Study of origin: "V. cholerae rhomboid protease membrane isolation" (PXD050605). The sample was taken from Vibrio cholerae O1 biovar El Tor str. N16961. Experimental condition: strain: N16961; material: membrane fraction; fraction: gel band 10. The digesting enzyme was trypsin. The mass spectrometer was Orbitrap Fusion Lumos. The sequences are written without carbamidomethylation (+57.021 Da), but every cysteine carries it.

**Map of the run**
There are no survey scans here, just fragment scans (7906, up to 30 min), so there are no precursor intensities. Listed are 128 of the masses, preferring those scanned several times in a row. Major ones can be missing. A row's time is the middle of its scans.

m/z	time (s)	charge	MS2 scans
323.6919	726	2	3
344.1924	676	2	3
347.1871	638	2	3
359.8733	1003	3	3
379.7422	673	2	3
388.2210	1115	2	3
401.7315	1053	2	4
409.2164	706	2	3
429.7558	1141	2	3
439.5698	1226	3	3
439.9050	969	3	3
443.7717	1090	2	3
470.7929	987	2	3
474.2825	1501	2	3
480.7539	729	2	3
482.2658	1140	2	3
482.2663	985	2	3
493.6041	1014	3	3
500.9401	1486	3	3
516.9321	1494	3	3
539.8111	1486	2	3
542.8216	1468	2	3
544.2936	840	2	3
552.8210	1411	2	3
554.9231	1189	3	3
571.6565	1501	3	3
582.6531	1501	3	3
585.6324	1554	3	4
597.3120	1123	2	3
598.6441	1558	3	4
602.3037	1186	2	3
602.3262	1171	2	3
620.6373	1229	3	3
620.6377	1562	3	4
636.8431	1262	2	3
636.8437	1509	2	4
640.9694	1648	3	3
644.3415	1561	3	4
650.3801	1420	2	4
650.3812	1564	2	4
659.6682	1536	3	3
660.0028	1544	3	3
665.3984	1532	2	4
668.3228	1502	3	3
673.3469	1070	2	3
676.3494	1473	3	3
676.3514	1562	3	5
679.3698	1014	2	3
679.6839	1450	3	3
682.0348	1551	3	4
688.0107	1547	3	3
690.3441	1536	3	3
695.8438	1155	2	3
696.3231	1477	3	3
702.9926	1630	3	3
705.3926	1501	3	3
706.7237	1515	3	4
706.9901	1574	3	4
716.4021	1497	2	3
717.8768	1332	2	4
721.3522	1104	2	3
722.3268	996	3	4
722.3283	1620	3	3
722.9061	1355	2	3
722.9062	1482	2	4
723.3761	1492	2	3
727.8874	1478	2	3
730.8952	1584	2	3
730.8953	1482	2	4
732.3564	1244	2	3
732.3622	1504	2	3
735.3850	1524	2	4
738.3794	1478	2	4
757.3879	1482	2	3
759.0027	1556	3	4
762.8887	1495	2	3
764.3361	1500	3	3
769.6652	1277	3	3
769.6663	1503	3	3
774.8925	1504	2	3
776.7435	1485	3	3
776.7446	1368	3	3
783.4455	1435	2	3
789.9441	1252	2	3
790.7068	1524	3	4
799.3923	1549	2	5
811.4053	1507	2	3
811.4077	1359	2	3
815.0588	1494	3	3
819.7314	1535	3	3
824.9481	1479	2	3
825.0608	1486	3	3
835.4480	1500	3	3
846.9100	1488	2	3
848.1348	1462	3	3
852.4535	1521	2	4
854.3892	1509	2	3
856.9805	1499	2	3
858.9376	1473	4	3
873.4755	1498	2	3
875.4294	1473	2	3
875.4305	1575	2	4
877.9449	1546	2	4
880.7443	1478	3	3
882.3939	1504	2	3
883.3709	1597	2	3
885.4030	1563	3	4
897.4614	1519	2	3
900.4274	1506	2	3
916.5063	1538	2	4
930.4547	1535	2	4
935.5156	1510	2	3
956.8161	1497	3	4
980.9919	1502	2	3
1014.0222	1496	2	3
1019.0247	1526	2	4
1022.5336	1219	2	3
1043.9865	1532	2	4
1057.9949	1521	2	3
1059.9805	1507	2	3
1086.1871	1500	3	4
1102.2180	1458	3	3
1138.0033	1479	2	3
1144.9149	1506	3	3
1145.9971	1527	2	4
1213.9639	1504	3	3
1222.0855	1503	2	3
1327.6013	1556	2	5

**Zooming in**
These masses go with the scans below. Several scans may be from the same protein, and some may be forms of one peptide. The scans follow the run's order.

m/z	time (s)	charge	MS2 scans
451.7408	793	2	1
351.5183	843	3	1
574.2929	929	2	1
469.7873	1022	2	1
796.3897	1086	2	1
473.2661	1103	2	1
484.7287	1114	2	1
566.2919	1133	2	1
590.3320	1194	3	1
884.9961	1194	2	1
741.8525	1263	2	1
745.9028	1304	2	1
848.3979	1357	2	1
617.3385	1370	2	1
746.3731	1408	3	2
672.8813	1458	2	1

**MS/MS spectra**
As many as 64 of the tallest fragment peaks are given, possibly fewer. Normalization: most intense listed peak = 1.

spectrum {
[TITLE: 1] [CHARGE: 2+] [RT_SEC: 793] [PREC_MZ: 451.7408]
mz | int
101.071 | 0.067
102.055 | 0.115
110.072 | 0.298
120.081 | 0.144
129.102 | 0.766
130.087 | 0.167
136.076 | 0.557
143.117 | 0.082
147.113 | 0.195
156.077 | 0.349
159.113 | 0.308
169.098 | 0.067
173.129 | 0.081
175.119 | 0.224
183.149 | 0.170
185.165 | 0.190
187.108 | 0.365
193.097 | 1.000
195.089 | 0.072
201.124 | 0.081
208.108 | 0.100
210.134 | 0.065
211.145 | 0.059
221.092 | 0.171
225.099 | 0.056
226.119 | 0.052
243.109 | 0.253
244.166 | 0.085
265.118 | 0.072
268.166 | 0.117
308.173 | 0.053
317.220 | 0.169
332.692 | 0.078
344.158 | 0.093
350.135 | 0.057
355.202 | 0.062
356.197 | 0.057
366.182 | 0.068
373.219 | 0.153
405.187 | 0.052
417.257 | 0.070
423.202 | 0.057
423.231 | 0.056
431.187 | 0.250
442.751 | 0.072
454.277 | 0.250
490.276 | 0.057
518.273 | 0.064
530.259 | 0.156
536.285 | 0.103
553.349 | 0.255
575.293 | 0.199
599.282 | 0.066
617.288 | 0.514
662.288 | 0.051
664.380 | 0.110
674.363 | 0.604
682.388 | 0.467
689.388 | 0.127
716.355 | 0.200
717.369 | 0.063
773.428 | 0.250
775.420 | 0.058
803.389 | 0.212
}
Ions assigned:
102.055  Imm-E
110.072  Imm-H
129.102  y1-H2O
130.087  y1-NH3
136.076  Imm-Y
147.113  y1
193.097  a2
221.092  b2
308.173  internal HGI
317.220  y3
332.692  y6-H2O^2
350.135  b3
423.202  internal EVHG
423.231  y7^2
454.277  y4
553.349  y5
664.380  y6-H2O
682.388  y6
Candidate: GYEVHGIK
P(correct): 99%

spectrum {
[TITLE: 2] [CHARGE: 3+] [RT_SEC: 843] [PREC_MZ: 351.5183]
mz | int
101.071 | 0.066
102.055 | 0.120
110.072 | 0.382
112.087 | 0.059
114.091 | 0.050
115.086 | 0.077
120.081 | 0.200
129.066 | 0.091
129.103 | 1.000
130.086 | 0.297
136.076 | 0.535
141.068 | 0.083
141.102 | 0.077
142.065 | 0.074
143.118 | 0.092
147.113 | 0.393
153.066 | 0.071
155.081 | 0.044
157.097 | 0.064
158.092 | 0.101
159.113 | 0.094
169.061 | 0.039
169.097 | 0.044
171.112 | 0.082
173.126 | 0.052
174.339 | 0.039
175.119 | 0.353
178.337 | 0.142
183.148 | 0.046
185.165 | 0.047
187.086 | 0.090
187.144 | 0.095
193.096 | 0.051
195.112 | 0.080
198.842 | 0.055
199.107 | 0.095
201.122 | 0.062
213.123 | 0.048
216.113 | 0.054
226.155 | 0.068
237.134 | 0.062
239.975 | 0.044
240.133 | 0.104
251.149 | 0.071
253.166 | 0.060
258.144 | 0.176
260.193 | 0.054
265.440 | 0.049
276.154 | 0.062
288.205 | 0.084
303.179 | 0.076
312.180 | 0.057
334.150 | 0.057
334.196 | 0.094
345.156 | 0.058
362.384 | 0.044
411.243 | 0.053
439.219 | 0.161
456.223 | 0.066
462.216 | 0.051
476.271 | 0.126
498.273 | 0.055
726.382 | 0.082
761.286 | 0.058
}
Ions assigned: nothing assigned
Candidate: unassigned

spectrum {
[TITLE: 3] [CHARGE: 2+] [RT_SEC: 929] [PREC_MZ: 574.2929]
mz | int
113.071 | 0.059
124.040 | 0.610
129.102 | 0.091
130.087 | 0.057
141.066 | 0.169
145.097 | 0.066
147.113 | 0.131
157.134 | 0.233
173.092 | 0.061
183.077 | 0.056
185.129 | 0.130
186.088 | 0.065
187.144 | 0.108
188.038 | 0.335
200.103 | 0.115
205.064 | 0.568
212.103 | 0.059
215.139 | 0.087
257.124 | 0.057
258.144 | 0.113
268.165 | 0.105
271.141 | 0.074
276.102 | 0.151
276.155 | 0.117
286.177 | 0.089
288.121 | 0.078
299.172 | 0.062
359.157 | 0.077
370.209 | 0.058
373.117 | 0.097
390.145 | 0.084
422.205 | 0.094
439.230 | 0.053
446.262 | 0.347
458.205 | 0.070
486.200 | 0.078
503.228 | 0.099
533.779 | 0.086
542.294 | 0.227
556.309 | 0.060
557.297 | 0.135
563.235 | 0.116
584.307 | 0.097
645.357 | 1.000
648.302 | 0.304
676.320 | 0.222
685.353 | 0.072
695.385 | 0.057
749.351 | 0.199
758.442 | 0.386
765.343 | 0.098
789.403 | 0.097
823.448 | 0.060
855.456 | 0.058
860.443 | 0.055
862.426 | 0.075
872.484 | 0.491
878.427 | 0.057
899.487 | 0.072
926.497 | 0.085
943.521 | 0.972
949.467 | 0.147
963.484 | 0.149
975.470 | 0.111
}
Ions assigned:
129.102  y1-H2O
130.087  y1-NH3
141.066  b2-CH4SO
147.113  y1
186.088  internal AN
200.103  internal AQ
205.064  b2
212.103  b3-CH4SO
257.124  internal AQG
258.144  y2-H2O
276.102  b3
276.155  y2
299.172  internal ANI
370.209  internal ANIA
373.117  b4-NH3
390.145  b4
439.230  b5-CH4SO
446.262  y4
486.200  b5-NH3
503.228  b5
542.294  prec-CH4SO^2
556.309  y5-H2O
557.297  y5-NH3
645.357  y6
758.442  y7
855.456  y8-NH3
872.484  y8
926.497  y9-NH3
943.521  y9
Candidate: GM[Oxidation]ANIAQGLEK
P(correct): 99%
Apparently also in the isolation window: AITLTPEM[Oxidation]QK (2+, m/z 574.31): b2 185.129, b3 286.177, y3 422.205, y5 648.302, y6 749.351, y8 963.484

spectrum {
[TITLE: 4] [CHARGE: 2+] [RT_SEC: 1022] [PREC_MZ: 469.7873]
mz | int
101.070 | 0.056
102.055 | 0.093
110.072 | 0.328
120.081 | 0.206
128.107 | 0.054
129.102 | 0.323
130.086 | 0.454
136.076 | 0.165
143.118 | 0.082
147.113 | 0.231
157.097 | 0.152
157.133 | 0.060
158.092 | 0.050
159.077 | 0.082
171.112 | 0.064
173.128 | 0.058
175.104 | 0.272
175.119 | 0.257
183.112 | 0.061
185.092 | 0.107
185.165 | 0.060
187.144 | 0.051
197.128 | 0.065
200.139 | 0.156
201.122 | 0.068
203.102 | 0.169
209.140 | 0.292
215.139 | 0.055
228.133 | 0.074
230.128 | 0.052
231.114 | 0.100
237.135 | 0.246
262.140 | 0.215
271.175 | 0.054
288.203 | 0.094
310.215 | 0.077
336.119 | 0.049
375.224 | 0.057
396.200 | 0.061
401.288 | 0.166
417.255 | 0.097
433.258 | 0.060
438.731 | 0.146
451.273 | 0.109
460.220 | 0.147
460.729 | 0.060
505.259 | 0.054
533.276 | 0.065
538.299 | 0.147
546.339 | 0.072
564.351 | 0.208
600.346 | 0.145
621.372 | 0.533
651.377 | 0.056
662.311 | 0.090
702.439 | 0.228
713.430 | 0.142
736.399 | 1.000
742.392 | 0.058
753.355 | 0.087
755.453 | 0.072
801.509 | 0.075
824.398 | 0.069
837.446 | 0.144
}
Ions assigned:
110.072  Imm-H
129.102  y1-H2O
130.086  y1-NH3
147.113  y1
209.140  a2
237.135  b2
262.140  y2
375.224  y3
433.258  b4-H2O
546.339  b5-H2O
564.351  b5
702.439  y6
801.509  y7
Candidate: HVLTLIDK
P(correct): 99%

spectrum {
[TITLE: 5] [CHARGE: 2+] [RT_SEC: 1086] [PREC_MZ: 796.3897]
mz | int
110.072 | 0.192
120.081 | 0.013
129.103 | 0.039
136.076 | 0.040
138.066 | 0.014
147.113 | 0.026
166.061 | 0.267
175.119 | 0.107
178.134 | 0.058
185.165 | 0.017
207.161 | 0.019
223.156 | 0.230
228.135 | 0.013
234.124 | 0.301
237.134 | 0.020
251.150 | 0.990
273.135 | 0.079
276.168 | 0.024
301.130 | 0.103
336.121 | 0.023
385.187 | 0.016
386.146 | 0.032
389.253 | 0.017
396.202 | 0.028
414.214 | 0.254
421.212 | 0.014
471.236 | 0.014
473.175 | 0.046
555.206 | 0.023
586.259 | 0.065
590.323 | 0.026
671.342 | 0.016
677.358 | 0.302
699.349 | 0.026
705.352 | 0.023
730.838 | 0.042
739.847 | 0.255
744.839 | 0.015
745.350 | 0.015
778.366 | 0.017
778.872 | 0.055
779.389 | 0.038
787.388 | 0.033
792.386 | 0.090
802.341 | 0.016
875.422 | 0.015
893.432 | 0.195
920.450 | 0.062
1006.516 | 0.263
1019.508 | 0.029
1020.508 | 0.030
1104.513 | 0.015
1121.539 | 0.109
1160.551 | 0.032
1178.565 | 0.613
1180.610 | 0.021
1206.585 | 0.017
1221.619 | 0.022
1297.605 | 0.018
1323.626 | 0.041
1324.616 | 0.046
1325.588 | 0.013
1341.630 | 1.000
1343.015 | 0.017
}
Ions assigned:
110.072  Imm-H
136.076  Imm-Y
175.119  y1
223.156  a2
228.135  internal NL
251.150  b2
273.135  internal HY-CO
276.168  y2
301.130  internal HY
336.121  internal YGD
389.253  y3
396.202  b3-H2O
414.214  b3
471.236  b4
473.175  internal HYGD
586.259  b5
590.323  y5
677.358  y6
699.349  b6
730.838  y13-H2O^2
739.847  y13^2
787.388  prec-H2O^2
792.386  y7
875.422  y8-H2O
893.432  y8
1006.516  y9
1104.513  y10-NH3
1121.539  y10
1160.551  y11-H2O
1178.565  y11
1323.626  y12-H2O
1341.630  y12
Candidate: LHYGDLTDSSNLTR
P(correct): 99%

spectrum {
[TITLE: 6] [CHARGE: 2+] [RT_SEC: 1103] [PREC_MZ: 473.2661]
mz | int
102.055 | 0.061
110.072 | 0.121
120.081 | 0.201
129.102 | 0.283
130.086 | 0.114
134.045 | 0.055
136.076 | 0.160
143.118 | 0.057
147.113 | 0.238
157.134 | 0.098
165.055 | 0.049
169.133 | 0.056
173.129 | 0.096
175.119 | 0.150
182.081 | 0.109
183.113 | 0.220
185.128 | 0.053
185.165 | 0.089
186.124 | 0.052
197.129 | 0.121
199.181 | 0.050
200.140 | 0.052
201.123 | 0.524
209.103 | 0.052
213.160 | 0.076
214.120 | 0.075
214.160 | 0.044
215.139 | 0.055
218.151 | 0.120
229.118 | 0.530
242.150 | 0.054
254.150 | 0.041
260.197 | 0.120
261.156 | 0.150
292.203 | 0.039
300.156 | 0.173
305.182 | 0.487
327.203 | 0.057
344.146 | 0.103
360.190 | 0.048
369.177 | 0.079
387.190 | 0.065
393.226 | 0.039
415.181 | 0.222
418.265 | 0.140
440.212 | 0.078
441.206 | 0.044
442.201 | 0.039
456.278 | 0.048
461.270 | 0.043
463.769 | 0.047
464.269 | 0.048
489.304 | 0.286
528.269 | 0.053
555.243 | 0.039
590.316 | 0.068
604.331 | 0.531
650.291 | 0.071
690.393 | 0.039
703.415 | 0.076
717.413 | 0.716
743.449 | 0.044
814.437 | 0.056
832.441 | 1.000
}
Ions assigned:
129.102  y1-H2O
130.086  y1-NH3
147.113  y1
157.134  internal AI-CO
185.128  internal AI
200.140  y2-H2O
201.123  a2
218.151  y2
229.118  b2
300.156  internal IDA
305.182  y3
344.146  internal DID
387.190  internal DAIS
415.181  internal DIDA
418.265  y4
489.304  y5
528.269  b5
604.331  y6
717.413  y7
814.437  y8-H2O
832.441  y8
Candidate: IDIDAISAK
P(correct): 99%

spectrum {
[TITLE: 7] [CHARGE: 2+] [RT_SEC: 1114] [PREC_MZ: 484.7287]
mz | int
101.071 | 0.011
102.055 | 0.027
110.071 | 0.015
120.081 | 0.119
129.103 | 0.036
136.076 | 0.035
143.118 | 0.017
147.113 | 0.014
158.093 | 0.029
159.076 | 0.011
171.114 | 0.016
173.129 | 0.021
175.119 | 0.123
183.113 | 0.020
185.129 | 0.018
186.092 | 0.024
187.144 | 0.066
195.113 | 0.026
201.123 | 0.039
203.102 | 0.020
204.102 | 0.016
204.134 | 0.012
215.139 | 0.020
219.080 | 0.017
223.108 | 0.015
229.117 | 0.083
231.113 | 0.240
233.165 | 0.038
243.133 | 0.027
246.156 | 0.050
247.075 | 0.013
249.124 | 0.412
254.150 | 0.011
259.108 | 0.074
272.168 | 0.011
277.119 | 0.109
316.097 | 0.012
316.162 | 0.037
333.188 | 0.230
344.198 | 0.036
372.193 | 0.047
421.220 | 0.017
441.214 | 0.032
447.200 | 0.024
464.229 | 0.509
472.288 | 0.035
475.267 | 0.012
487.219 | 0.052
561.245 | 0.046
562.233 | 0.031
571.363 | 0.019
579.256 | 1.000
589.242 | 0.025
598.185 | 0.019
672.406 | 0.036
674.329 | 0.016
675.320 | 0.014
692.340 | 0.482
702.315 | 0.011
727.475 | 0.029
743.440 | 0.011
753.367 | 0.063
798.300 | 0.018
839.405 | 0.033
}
Ions assigned:
102.055  a1
120.081  Imm-F
158.093  y1-NH3
159.076  internal SA
175.119  y1
201.123  internal ID-CO
219.080  internal MS
229.117  internal ID
246.156  y2
247.075  internal DM
249.124  a2
259.108  b2-H2O
277.119  b2
316.162  y3-NH3
333.188  y3
372.193  b3-H2O
447.200  y4-NH3
464.229  y4
487.219  b4-H2O
561.245  y5-H2O
562.233  y5-NH3
579.256  y5
674.329  y6-H2O
675.320  y6-NH3
692.340  y6
839.405  y7
Candidate: EFIDMSAR
P(correct): 99%

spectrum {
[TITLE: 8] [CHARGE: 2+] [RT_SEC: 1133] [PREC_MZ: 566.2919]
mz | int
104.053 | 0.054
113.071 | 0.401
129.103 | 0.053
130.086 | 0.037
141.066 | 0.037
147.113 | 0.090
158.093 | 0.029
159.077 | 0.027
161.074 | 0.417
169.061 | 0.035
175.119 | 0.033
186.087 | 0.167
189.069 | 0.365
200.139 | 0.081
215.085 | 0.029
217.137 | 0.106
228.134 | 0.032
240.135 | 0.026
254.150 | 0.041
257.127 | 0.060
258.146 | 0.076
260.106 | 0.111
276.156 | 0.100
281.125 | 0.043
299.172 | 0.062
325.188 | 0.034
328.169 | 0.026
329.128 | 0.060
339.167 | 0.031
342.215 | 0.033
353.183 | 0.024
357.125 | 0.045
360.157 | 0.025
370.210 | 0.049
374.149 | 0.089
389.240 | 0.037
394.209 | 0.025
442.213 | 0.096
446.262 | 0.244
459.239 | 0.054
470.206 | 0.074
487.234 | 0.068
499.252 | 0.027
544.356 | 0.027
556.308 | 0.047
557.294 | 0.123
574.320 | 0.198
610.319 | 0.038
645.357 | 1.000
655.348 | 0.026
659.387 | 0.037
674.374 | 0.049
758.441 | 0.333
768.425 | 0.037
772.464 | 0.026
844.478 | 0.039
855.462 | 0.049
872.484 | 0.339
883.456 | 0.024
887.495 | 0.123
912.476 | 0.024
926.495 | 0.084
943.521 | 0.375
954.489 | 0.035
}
Against scan 3, this peptide measures about 16.00 Da lighter. The peaks in common include scan 3's y1, y2, y4, y6, y7, y8 and y9. Moved by the same mass: scan 3's b3 to 260.106, b4 to 374.149, b5 to 487.234.
Ions assigned:
104.053  Imm-M
129.103  y1-H2O
130.086  y1-NH3
147.113  y1
158.093  internal AN-CO
161.074  a2
186.087  internal AN
189.069  b2
200.139  internal NI-CO
228.134  internal NI
257.127  internal AQG
258.146  y2-H2O
260.106  b3
276.156  y2
299.172  internal ANI
357.125  b4-NH3
370.210  internal ANIA
374.149  b4
389.240  y3
446.262  y4
459.239  a5
470.206  b5-NH3
487.234  b5
556.308  y5-H2O
557.294  prec-H2O^2
574.320  y5
645.357  y6
758.441  y7
855.462  y8-NH3
872.484  y8
926.495  y9-NH3
943.521  y9
Candidate: GMANIAQGLEK
P(correct): 90%

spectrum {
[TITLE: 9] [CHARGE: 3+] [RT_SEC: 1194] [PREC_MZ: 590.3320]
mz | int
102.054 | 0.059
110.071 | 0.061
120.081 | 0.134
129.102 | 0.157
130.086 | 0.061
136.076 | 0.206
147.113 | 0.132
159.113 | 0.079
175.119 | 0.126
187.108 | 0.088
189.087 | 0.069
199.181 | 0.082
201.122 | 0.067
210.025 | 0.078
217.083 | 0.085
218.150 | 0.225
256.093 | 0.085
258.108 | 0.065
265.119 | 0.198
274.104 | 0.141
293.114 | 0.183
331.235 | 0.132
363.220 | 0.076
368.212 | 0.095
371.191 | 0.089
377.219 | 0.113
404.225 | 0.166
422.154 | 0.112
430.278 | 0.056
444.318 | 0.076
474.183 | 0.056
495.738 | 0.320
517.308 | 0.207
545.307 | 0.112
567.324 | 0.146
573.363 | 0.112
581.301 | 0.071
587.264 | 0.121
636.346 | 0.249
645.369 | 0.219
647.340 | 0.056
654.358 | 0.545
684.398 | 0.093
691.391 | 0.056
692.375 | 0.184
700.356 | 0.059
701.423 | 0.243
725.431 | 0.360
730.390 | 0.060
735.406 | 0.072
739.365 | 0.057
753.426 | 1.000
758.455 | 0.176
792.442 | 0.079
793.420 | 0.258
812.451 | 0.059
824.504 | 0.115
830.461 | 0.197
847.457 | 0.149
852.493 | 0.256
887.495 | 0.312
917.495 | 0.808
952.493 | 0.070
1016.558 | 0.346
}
Ions assigned:
102.054  Imm-E
129.102  y1-H2O
130.086  y1-NH3
147.113  y1
159.113  internal SV-CO
187.108  internal SV
189.087  internal ES-CO
201.122  y2-NH3
217.083  internal ES
218.150  y2
258.108  internal EQ
331.235  y3
368.212  b7-H2O^2
371.191  internal QEL
377.219  b7^2
444.318  y4
474.183  internal SEQE
567.324  b5
573.363  y5
636.346  b6-H2O
654.358  b6
684.398  y6-NH3
701.423  y6
725.431  a7
753.426  b7
812.451  y7-H2O
824.504  a8
830.461  y7
852.493  b8
917.495  y8
1016.558  y9
Candidate: LRAPESVVSEQELIAK
P(correct): 99%
Apparently also in the isolation window: YEELQITAGR (2+, m/z 590.30): y1 175.119, b2 293.114, y4 404.225, b3 422.154, y5 517.308, y6 645.369, y7 758.455, y8 887.495

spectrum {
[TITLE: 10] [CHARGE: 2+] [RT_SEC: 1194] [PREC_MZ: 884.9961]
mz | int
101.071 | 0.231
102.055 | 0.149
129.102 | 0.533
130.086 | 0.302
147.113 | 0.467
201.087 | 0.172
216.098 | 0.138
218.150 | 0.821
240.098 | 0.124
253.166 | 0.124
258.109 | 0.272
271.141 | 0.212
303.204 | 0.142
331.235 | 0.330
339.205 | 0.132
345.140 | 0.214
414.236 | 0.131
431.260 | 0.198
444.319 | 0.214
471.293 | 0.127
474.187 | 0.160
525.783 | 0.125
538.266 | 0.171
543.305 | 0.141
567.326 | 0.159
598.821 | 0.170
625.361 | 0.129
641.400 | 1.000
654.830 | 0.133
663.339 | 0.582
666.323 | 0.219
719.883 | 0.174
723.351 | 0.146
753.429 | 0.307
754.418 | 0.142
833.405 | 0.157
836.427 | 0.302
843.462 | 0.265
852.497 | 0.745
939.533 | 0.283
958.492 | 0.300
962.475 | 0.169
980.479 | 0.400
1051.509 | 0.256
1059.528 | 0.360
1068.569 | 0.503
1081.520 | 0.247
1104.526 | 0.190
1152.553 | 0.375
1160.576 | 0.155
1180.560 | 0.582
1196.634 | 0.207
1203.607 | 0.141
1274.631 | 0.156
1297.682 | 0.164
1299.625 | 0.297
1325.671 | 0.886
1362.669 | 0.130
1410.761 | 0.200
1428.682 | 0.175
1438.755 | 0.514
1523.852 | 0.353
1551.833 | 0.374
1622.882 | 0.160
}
Same neutral mass as scan 9, at another charge and at about the same time. Shared peaks include that scan's b5, b7, b8, y1, y2, y3 and y4.
Ions assigned:
101.071  Imm-Q
102.055  Imm-E
129.102  y1-H2O
130.086  y1-NH3
147.113  y1
218.150  y2
240.098  internal EQ-H2O
253.166  b2-NH3
258.109  internal EQ
331.235  y3
345.140  internal SEQ
444.319  y4
474.187  internal SEQE
525.783  b10-H2O^2
567.326  b5
598.821  b11^2
654.830  b12-NH3^2
663.339  b12^2
719.883  b13^2
753.429  b7
852.497  b8
939.533  b9
1068.569  b10
1196.634  b11
1297.682  a12
1325.671  b12
1410.761  y13-H2O
1438.755  b13
1523.852  a14
1551.833  b14
1622.882  b15
Candidate: LRAPESVVSEQELIAK
P(correct): 99%
Apparently also in the isolation window: AESLHQGLSGAELSNTTDSDPIQGVK (3+, m/z 885.43): b2 201.087, y3 303.204, y4 431.260, b5 538.266, y6 641.400, b6 666.323, b8 836.427, y8 843.462, y9 958.492, b10 980.479, y10 1059.528, y11 1160.576, b12 1180.560, y12 1274.631

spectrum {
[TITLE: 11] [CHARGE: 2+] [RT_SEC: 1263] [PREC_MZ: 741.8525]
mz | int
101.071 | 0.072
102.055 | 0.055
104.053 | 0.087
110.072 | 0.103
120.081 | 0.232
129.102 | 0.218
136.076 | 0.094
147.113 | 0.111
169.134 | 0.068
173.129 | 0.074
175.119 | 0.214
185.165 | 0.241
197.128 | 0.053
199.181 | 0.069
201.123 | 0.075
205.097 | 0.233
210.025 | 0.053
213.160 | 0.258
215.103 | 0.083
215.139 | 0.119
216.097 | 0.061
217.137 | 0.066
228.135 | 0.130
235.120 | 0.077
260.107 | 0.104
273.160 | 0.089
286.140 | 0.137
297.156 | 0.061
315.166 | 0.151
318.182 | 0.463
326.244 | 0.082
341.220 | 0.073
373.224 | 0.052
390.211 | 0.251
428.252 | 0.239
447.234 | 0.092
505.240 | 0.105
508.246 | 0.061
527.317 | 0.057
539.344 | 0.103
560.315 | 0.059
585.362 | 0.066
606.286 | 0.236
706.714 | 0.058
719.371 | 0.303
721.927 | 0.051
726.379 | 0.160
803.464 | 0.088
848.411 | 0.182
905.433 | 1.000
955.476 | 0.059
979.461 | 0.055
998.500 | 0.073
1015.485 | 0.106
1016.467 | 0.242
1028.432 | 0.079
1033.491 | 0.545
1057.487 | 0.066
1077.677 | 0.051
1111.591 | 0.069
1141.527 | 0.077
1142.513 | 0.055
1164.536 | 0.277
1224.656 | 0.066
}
Ions assigned:
101.071  Imm-Q
102.055  Imm-E
104.053  Imm-M
120.081  Imm-F
175.119  y1
197.128  internal IT-H2O
205.097  b2
215.139  internal IT
216.097  internal NT
260.107  internal MQ
318.182  b3
390.211  y3
505.240  y4
508.246  y9-H2O^2
606.286  y5
719.371  y6
848.411  y7
905.433  y8
1015.485  y9-H2O
1016.467  y9-NH3
1033.491  y9
1164.536  y10
Candidate: FGLMQGEITDNTR picked at isotope +1
P(correct): 90%
Apparently also in the isolation window: GGLILSNAGEEMYK (2+, m/z 741.37): y1 147.113, b3 228.135, b4 341.220, y9 1028.432, y10 1141.527

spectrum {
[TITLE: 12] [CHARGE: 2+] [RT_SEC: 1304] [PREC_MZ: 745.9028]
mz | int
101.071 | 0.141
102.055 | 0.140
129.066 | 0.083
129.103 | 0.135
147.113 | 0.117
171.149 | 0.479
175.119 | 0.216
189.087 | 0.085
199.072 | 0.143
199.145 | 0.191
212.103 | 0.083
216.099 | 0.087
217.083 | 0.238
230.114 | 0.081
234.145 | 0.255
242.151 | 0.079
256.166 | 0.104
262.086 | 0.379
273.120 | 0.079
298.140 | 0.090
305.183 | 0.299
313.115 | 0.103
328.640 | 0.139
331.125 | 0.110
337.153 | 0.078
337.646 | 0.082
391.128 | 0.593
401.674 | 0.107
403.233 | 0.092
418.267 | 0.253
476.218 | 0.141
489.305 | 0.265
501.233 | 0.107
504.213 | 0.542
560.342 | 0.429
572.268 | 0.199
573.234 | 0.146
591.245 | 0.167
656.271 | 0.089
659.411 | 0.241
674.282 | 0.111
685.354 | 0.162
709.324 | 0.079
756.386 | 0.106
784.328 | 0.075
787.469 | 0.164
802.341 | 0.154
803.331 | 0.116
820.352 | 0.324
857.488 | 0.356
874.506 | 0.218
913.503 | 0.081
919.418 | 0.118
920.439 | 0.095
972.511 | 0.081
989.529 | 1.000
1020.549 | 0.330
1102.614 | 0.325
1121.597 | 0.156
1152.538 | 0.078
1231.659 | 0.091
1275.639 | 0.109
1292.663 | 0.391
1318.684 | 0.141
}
Ions assigned:
101.071  Imm-Q
171.149  a2
175.119  y1
199.145  b2
256.166  b3
273.120  y2-NH3
403.233  y3
857.488  y7
1020.549  y8
1121.597  y9
1275.639  y11-NH3
1292.663  y11
Candidate: VVGNTYINQVLDR
P(correct): 99%

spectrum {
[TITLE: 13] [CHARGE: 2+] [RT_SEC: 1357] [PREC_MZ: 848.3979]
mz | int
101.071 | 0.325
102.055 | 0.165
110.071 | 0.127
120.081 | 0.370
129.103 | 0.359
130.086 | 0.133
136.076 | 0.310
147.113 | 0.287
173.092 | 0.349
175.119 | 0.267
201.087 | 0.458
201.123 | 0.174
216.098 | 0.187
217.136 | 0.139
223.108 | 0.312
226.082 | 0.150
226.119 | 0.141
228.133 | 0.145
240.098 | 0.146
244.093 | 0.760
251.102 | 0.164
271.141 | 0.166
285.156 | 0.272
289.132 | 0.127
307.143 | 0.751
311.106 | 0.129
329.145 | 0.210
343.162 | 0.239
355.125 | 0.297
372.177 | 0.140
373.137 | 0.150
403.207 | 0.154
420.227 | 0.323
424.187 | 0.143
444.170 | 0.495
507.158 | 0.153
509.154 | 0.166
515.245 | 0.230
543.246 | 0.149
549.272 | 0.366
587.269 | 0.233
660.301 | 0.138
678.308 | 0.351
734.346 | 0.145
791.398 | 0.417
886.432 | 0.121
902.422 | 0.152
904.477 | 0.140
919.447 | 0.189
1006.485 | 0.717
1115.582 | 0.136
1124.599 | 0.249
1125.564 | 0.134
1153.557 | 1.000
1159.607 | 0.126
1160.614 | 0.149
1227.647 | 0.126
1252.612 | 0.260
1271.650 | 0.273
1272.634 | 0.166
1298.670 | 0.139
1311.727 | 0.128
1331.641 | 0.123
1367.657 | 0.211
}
Ions assigned:
101.071  Imm-Q
102.055  Imm-E
120.081  Imm-F
129.103  y1-H2O
130.086  y1-NH3
147.113  y1
173.092  a2
201.087  b2
216.098  internal SQ
244.093  internal QD
289.132  y2-H2O
307.143  y2
329.145  b3
343.162  internal QDV
355.125  internal EQD-H2O
372.177  internal LEE
373.137  internal EQD
403.207  y3-NH3
420.227  y3
444.170  b4
515.245  a5
543.246  b5
549.272  y4
660.301  y5-H2O
678.308  y5
791.398  y6
902.422  y7-NH3
919.447  y7
1006.485  y8
1153.557  y9
1252.612  y10
1367.657  y11
Candidate: AEQDVFSQLEEICK
P(correct): 99%

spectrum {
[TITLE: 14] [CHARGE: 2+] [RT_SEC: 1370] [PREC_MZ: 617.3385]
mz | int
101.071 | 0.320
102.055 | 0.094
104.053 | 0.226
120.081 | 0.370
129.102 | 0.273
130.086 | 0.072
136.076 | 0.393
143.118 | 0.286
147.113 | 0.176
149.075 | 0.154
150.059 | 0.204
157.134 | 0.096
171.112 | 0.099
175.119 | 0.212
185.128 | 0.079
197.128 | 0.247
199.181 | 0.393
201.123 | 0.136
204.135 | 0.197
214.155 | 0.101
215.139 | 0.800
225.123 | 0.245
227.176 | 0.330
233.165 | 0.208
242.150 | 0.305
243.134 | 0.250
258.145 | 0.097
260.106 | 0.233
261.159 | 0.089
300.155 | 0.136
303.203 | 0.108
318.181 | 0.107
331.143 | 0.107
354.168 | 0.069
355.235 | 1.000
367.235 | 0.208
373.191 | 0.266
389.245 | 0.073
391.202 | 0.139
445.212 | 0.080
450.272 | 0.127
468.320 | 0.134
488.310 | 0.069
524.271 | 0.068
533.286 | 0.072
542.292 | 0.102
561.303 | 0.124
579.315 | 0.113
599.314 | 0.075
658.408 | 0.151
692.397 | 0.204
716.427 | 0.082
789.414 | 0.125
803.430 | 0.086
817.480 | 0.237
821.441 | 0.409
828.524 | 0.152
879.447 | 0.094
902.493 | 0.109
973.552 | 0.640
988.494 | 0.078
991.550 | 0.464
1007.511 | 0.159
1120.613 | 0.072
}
Ions assigned:
102.055  a1
120.081  Imm-F
129.102  y1-H2O
130.086  y1-NH3
147.113  y1
204.135  y2
215.139  a2
225.123  b2-H2O
243.134  b2
300.155  b3
303.203  y3
450.272  y4
524.271  b5-H2O
561.303  y5-H2O
579.315  y5
692.397  y6
803.430  y7-H2O
821.441  y7
991.550  y9
Candidate: ELGIELEFVGK
P(correct): 99%

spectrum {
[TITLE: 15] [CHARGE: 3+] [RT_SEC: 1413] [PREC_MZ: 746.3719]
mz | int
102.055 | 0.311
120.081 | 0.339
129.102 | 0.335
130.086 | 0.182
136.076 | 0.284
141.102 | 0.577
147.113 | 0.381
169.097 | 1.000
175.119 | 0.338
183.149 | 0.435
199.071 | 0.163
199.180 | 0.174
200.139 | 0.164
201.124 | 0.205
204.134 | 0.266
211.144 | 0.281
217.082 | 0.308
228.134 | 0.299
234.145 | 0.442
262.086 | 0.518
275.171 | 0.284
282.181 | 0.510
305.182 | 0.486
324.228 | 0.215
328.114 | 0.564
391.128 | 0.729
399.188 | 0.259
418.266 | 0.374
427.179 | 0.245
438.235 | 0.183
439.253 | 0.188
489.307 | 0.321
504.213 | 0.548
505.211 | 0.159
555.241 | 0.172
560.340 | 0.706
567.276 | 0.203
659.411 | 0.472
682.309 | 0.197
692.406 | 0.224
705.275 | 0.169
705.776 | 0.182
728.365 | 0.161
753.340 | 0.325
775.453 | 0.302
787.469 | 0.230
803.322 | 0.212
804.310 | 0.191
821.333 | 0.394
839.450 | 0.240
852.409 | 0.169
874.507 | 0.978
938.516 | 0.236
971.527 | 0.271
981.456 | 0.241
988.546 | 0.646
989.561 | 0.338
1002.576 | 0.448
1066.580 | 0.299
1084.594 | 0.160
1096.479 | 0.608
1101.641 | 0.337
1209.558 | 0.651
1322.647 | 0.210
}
Ions assigned: nothing assigned
Candidate: no reliable match

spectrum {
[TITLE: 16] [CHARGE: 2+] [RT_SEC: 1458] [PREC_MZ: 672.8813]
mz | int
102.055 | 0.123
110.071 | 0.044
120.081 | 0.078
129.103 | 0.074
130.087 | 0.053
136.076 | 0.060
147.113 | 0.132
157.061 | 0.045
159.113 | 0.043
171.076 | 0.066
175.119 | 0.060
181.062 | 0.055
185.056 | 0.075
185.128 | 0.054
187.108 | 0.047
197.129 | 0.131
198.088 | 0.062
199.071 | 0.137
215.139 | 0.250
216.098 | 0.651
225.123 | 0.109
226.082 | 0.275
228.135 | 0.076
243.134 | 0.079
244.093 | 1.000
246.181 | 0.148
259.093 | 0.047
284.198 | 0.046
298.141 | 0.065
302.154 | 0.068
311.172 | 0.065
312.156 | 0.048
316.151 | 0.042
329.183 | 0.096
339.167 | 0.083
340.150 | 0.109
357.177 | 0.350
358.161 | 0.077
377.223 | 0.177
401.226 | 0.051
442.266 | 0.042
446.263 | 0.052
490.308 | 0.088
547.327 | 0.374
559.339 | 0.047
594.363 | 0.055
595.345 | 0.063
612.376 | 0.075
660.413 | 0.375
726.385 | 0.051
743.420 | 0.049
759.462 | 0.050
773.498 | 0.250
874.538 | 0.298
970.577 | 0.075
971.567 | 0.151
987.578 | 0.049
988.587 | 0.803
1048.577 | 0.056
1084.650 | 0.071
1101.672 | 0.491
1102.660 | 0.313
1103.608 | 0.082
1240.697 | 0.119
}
Ions assigned:
102.055  Imm-E
129.103  y1-H2O
130.087  y1-NH3
147.113  y1
197.129  internal TL-H2O
215.139  internal TL
216.098  a2
225.123  internal EI-H2O
226.082  b2-H2O
228.135  internal IN
243.134  internal EI
244.093  b2
246.181  y2
284.198  internal LLG
302.154  internal GLM
329.183  a3
339.167  b3-H2O
340.150  b3-NH3
357.177  b3
377.223  y3
442.266  internal INTL
490.308  y4
547.327  y5
660.413  y6
773.498  y7
874.538  y8
970.577  y9-H2O
971.567  y9-NH3
988.587  y9
1084.650  y10-NH3
1101.672  y10
Candidate: NEINTLLGLMVK
P(correct): 99%

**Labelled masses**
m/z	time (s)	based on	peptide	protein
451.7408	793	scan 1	GYEVHGIK	gmd
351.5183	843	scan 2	unassigned	-
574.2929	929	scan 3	GM[Oxidation]ANIAQGLEK	gmd
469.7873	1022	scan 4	HVLTLIDK	VC_0605
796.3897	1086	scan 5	LHYGDLTDSSNLTR	gmd
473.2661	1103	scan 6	IDIDAISAK	SecA-related protein (Q9KLW3)
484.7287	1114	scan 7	EFIDMSAR	gmd
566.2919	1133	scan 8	GMANIAQGLEK	gmd
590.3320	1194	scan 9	LRAPESVVSEQELIAK	Phosphate ABC transporter substrate-binding protein (Q9KPB8)
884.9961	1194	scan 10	LRAPESVVSEQELIAK	Phosphate ABC transporter substrate-binding protein (Q9KPB8)
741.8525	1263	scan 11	FGLMQGEITDNTR picked at isotope +1	Purine-binding chemotaxis protein CheW (Q9KQE1)
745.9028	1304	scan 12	VVGNTYINQVLDR	Phosphate ABC transporter substrate-binding protein (Q9KPB8)
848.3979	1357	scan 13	AEQDVFSQLEEICK	SecA-related protein (Q9KLW3)
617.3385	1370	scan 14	ELGIELEFVGK	gmd
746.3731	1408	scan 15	unassigned	-
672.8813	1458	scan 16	NEINTLLGLMVK	SecA-related protein (Q9KLW3)

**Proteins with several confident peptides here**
- Scans 1, 3, 5, 7, 8 and 14: 5 peptides of GDP-mannose 4,6-dehydratase (gmd, Q06952). These scans cover residues 27-34, 61-74, 205-215 and 262-280 of its 373 residues.
- Scans 6, 13 and 16: 3 peptides of SecA-related protein (VC_A0628, Q9KLW3). These scans cover residues 8-21, 63-74 and 212-220 of its 724 residues.
- Scans 9, 10 and 12: 2 peptides of Phosphate ABC transporter substrate-binding protein (VC_2455, Q9KPB8). These scans cover residues 49-61 and 94-109 of its 136 residues.